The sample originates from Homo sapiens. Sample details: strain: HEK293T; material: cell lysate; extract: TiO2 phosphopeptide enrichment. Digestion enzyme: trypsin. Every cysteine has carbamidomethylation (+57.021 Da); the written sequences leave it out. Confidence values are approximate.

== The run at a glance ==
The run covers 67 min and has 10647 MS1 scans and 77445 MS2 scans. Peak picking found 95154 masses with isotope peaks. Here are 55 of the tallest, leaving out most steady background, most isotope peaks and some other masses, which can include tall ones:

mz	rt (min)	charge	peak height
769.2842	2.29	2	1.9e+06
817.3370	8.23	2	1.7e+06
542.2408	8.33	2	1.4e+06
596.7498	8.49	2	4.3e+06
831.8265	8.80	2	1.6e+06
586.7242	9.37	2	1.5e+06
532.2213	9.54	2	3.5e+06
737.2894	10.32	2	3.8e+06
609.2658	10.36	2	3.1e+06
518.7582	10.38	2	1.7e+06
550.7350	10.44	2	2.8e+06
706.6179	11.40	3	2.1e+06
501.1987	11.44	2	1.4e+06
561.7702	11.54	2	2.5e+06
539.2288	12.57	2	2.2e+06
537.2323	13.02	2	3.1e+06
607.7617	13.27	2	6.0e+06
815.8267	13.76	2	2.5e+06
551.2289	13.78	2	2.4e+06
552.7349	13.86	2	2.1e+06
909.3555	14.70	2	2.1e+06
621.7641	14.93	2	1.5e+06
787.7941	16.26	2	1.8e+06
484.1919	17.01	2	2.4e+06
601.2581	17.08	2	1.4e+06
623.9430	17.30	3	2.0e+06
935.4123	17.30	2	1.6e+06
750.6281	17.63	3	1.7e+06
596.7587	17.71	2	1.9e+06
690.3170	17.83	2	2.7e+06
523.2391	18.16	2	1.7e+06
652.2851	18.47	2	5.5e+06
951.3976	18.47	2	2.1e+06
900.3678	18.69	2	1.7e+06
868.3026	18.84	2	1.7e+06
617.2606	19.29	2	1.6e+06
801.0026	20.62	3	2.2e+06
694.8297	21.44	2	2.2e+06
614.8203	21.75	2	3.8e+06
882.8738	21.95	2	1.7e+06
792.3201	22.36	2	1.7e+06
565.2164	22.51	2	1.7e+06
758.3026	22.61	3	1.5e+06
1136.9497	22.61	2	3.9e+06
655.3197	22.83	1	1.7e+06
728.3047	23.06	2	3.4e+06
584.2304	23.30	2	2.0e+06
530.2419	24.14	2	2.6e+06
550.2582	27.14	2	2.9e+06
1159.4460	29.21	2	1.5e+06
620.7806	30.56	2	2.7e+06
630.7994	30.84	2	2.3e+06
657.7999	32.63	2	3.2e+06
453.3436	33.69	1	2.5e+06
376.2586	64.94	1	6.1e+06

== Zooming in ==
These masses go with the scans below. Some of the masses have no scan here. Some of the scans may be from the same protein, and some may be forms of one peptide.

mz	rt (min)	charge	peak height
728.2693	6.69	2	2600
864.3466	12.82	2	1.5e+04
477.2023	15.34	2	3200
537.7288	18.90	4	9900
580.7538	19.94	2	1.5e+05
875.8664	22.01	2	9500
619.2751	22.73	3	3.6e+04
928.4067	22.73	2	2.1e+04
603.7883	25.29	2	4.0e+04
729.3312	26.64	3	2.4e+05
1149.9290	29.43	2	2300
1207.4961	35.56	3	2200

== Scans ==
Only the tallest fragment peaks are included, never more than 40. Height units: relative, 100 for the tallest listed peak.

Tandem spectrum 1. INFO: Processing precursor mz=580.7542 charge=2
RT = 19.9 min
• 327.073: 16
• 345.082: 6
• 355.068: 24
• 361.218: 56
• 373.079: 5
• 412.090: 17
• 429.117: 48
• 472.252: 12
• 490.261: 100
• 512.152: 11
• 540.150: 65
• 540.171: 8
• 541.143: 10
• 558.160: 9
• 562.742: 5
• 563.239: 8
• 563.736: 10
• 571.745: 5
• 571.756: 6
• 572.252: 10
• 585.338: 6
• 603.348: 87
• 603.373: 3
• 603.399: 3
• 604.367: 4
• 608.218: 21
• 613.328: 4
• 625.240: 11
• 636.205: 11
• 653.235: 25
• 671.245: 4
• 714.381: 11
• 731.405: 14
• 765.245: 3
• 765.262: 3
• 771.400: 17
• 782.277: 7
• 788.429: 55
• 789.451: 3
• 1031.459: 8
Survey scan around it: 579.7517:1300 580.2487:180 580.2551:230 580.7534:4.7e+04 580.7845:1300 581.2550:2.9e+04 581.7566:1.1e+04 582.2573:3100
Annotation: y3 = 361.218 | y4 = 490.261 | y5 = 603.348 | y6 = 731.405 | y7 = 788.429 | y8 = 1031.459 | b2 = 373.079 | b4 = 558.160 | b5 = 671.245 | y4-H2O = 472.252 | y5-H2O = 585.338 | y6-NH3 = 714.381 | y7-NH3 = 771.400 | b2-H2O = 355.068 | b3-H2O = 412.090 | b4-H2O = 540.150 | b5-H2O = 653.235 | b6-H2O = 782.277 | a2 = 345.082 | precursor-H2O²⁺ = 571.745 | int(Y(ph)GQ) = 429.117
Proposed sequence: EY(ph)GQIESVR
Reliability: secure, 99%
Other contenders: nothing close

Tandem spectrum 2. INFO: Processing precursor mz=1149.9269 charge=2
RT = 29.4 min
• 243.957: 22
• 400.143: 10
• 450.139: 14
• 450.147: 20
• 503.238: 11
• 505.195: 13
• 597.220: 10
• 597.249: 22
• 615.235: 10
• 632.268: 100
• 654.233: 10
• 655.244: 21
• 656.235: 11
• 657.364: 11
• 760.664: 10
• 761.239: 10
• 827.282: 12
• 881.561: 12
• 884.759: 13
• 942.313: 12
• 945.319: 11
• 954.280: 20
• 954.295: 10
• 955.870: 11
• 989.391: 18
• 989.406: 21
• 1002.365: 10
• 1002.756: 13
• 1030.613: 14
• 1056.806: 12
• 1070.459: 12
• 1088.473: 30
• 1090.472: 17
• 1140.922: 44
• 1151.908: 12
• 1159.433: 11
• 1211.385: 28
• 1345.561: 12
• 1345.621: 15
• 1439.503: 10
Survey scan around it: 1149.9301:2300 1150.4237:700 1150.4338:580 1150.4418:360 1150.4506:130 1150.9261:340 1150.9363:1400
Annotation: y5 = 450.147 | y6 = 597.220 | y7 = 654.233 | y9 = 954.280 | y11 = 1211.385 | y13 = 1439.503 | b7 = 632.268 | b10 = 989.406 | b11 = 1088.473 | b13 = 1345.561 | b5-NH3 = 400.143 | b7-NH3 = 615.235 | b11-H2O = 1070.459 | precursor-H2O²⁺ = 1140.922
Proposed sequence: QGSGSSQPMEVQEGY(ph)GFGSGDD
Reliability: probable, 90%
Other contenders: nothing close

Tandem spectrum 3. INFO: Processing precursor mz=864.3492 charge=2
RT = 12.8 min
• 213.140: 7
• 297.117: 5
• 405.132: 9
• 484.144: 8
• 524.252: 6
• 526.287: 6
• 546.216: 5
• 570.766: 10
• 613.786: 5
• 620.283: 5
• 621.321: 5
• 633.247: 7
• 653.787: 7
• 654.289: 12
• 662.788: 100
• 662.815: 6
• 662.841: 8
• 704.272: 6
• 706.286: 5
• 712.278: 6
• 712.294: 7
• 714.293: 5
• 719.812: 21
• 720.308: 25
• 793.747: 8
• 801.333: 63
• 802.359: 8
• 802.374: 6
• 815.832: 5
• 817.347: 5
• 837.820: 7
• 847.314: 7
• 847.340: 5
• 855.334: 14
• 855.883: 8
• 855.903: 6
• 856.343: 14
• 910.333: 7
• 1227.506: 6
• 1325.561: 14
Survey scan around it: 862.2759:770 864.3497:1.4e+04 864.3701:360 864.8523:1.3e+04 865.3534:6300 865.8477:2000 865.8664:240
Annotation: y3 = 546.216 | y4 = 633.247 | y5 = 704.272 | y6 = 801.333 | y10 = 1227.506 | y11²⁺ = 662.788 | y12²⁺ = 719.812 | b6 = 712.278 | y11-H2O²⁺ = 653.787 | b4-NH3 = 484.144 | b8-NH3 = 910.333 | precursor-H2O²⁺ = 855.334 | int(PPNSQ) = 524.252 | y12²⁺ 13C = 720.308
Proposed sequence: ECNPPNSQPASY(ph)QR
Reliability: secure, 99%
Other contenders: nothing close

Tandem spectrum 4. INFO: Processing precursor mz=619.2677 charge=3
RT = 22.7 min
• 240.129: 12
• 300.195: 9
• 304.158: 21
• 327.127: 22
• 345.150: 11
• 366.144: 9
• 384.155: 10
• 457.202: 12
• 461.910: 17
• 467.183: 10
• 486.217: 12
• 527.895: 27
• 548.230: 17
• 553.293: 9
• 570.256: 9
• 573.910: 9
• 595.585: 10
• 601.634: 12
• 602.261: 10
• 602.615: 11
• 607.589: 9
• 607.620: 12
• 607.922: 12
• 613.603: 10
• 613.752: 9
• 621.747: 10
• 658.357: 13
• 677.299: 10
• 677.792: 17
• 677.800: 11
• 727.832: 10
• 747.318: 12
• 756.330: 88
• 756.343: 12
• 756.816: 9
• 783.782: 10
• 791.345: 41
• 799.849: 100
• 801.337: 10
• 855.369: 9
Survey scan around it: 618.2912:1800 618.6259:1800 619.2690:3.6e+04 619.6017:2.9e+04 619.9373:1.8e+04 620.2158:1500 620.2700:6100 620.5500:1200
Annotation: y2 = 304.158 | y4 = 548.230 | y6 = 756.330 | y10²⁺ = 677.299 | y11²⁺ = 727.832 | y13²⁺ = 799.849 | y12-H2O²⁺ = 747.318 | y13-NH3²⁺ = 791.345 | y14-NH3²⁺ = 855.369 | b3-H2O = 327.127 | b4-H2O = 384.155 | precursor-NH3³⁺ = 613.603 | y10²⁺ 13C = 677.800
Proposed sequence: EQSGTIY(ph)LQHADEER
Reliability: probable, 90%
Other contenders: nothing close

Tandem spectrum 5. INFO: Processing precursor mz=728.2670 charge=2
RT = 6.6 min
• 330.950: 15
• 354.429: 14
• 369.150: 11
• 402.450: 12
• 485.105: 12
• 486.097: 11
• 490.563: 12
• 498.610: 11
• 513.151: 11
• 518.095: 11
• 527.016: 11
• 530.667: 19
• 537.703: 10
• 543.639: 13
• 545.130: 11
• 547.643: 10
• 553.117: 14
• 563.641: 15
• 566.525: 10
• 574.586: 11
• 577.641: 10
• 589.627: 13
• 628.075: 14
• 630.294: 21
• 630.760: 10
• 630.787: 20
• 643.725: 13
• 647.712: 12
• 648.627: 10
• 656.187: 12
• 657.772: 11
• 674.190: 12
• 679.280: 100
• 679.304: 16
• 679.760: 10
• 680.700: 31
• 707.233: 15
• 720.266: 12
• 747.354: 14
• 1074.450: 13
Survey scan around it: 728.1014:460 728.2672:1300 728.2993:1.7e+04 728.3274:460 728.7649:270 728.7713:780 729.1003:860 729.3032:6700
Annotation: y7-H3PO4 = 747.354 | precursor-H3PO4²⁺ = 679.280
Proposed sequence: GKS(ph)EEES(ph)AETTK
Reliability: outside chance, 20%
Other contenders: GKS(ph)EEESAETT(ph)K [outside chance, 20%]; GKS(ph)EEESAET(ph)TK [outside chance, 15%]
The fragments leave the site open.

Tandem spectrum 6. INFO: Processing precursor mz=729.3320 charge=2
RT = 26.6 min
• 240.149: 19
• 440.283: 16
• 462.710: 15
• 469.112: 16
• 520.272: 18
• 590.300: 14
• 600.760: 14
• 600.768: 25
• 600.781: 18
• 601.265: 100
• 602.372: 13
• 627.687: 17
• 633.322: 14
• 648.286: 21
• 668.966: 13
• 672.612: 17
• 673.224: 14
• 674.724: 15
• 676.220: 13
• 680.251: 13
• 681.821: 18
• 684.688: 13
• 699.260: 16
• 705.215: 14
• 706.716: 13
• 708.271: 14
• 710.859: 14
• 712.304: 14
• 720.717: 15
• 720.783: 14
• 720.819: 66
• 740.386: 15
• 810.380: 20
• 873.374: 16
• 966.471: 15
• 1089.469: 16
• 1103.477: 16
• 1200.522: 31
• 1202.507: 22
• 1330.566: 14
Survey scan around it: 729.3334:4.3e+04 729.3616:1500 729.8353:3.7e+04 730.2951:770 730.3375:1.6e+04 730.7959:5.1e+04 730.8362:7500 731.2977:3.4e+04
Annotation: y6 = 648.286 | y9 = 1103.477 | y10 = 1200.522 | y10²⁺ = 600.760 | b6 = 810.380 | b8 = 966.471 | precursor-NH3²⁺ = 720.819
Proposed sequence: KEPLY(ph)VGVDDDK
Reliability: probable, 90%
Other contenders: nothing close

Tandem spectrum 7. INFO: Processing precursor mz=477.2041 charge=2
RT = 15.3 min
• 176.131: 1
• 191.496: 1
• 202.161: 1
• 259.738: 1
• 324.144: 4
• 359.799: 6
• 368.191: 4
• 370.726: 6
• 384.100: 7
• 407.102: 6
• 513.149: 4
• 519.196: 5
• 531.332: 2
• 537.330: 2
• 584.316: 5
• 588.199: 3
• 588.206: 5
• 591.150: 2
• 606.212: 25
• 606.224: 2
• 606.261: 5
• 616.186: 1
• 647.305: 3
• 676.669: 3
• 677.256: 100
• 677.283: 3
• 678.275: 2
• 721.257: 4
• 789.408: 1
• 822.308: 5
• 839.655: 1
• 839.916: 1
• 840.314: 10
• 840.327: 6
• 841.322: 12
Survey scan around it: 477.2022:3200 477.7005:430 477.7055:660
Annotation: y4 = 606.212 | y5 = 677.256 | y6 = 840.314 | y4-H2O = 588.206 | y6-H2O = 822.308
Proposed sequence: LYASY(ph)EK
Reliability: favoured, 75%
Other contenders: nothing close

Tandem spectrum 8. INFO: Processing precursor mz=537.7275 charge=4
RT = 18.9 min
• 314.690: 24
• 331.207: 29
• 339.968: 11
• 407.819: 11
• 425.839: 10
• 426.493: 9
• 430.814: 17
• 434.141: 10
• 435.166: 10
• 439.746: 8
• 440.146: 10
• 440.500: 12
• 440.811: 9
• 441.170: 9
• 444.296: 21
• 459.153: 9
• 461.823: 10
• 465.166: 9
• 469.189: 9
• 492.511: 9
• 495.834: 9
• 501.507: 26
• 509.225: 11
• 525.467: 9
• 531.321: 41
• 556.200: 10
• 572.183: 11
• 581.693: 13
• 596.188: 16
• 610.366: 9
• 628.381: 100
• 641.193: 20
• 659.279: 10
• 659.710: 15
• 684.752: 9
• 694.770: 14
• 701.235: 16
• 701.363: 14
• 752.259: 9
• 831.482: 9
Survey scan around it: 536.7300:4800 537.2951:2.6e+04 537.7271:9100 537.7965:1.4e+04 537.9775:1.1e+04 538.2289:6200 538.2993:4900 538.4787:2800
Annotation: y3 = 331.207 | y4 = 444.296 | y5 = 531.321 | y6 = 628.381 | y6²⁺ = 314.690 | b5 = 641.193 | b10²⁺ = 659.710 | b10³⁺ = 440.146 | y6-H2O = 610.366 | b11-H2O²⁺ = 701.235 | b12-NH3²⁺ = 752.259
Proposed sequence: RS(ph)SDDCHDHQTTPSLGVR
Reliability: uncertain, 40%
Other contenders: RSS(ph)DDCHDHQTTPSLGVR [uncertain, 40%]; RSSDDCHDHQTT(ph)PSLGVR [outside chance, 5%]
The fragments leave the site open.

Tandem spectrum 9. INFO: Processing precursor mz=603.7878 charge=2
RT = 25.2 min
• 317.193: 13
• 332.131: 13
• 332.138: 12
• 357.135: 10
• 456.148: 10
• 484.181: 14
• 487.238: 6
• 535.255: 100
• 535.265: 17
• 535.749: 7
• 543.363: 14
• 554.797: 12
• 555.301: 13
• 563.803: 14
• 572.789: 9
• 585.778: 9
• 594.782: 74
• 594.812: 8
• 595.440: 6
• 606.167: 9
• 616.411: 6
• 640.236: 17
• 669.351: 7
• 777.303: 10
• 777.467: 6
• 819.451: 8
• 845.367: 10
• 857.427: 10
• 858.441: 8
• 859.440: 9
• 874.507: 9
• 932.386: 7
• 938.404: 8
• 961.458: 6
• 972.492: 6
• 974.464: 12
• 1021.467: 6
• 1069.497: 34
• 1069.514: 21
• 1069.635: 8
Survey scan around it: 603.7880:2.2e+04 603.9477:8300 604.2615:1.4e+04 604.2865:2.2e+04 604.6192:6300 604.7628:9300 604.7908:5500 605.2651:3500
Annotation: y3 = 317.193 | y5 = 543.363 | y7 = 857.427 | y9 = 1069.514 | y9²⁺ = 535.255 | b6 = 777.303 | b3-H2O = 332.138 | precursor-H3PO4²⁺ = 554.797 | precursor-H2O²⁺ = 594.782 | int(PDY(ph)AI) = 640.236 | precursor-H3PO4²⁺ 13C = 555.301
Proposed sequence: HPDY(ph)AILAAR
Reliability: secure, 99%
Other contenders: nothing close

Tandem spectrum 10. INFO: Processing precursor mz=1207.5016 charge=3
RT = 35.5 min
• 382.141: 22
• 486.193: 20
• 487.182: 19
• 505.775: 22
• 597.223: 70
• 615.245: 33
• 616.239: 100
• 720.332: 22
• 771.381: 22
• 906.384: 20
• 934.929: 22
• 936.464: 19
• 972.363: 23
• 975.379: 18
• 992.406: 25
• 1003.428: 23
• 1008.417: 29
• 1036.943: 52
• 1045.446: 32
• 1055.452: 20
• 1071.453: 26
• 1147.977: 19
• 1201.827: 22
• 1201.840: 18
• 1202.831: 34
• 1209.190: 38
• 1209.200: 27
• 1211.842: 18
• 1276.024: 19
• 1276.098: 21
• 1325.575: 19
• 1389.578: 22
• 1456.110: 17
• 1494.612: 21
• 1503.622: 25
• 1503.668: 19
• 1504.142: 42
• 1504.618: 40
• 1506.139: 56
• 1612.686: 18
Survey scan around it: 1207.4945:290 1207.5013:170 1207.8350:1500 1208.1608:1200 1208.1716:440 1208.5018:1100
Annotation: y10²⁺ = 505.775 | y17²⁺ = 906.384 | y19²⁺ = 1008.417 | y20²⁺ = 1036.943 | y26²⁺ = 1389.578 | y28²⁺ = 1503.622 | b6 = 487.182 | b7 = 615.245 | b10 = 972.363 | b11 = 1071.453 | y28-H2O²⁺ = 1494.612 | b5-H2O = 382.141 | b7-H2O = 597.223 | precursor-NH3³⁺ = 1201.827
Proposed sequence: (pyro)-QGSGSSQPMEVQEGYGFGSGDDPY(ph)SSAEPHVSGVK
Reliability: favoured, 80%
Other contenders: nothing close

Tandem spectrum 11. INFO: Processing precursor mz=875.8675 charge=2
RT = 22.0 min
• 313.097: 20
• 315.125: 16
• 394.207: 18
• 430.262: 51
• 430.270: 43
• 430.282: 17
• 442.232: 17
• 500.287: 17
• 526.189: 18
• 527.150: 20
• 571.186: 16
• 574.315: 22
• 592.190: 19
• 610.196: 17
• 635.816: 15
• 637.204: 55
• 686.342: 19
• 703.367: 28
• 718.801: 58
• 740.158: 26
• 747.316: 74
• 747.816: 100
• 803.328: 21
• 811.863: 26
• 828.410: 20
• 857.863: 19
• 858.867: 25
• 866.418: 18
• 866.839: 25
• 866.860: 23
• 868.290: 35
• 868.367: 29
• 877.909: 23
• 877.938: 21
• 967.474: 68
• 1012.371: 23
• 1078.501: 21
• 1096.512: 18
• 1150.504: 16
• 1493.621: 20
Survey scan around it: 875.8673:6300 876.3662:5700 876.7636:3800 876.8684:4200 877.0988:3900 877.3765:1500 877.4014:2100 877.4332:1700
Annotation: y4 = 430.270 | y6 = 574.315 | y7 = 703.367 | y8 = 866.418 | y9 = 967.474 | y10 = 1096.512 | y12²⁺ = 718.801 | y13 = 1493.621 | y13²⁺ = 747.316 | b3 = 315.125 | y7-NH3 = 686.342 | y10-H2O = 1078.501 | b5-H2O = 637.204 | b7-NH3 = 868.290 | precursor-H2O²⁺ = 866.860 | int(GPY(ph)E) = 527.150 | y13²⁺ 13C = 747.816
Proposed sequence: EQGPY(ph)ETYEGSPVSK
Reliability: secure, 99%
Other contenders: nothing close

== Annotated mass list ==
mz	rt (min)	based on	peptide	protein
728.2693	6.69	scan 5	GKS(ph)EEES(ph)AETTK (only a guess)	DDX18, if the peptide is right
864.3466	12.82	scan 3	ECNPPNSQPASY(ph)QR	PPIG
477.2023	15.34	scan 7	LYASY(ph)EK (uncertain)	RRM1, if the peptide is right
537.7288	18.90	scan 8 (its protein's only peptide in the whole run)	RS(ph)SDDCHDHQTTPSLGVR (site uncertain)	FAM135A (rests on one peptide)
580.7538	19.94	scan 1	EY(ph)GQIESVR	RBM34
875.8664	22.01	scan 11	EQGPY(ph)ETYEGSPVSK	RRM1
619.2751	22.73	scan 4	EQSGTIY(ph)LQHADEER	NUP62
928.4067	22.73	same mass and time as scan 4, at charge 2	EQSGTIY(ph)LQHADEER	NUP62
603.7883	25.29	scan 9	HPDY(ph)AILAAR	RRM1
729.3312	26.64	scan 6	KEPLY(ph)VGVDDDK	DDX18
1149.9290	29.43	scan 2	QGSGSSQPMEVQEGY(ph)GFGSGDD	TRIM28
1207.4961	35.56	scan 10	(pyro)-QGSGSSQPMEVQEGYGFGSGDDPY(ph)SSAEPHVSGVK (uncertain)	TRIM28, if the peptide is right

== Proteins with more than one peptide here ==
- Scans 9 and 11: 2 peptides of Ribonucleoside-diphosphate reductase large subunit (RRM1, P23921). These scans cover residues 71-80 and 549-563 of its 792 residues. Scan 7 may belong here too.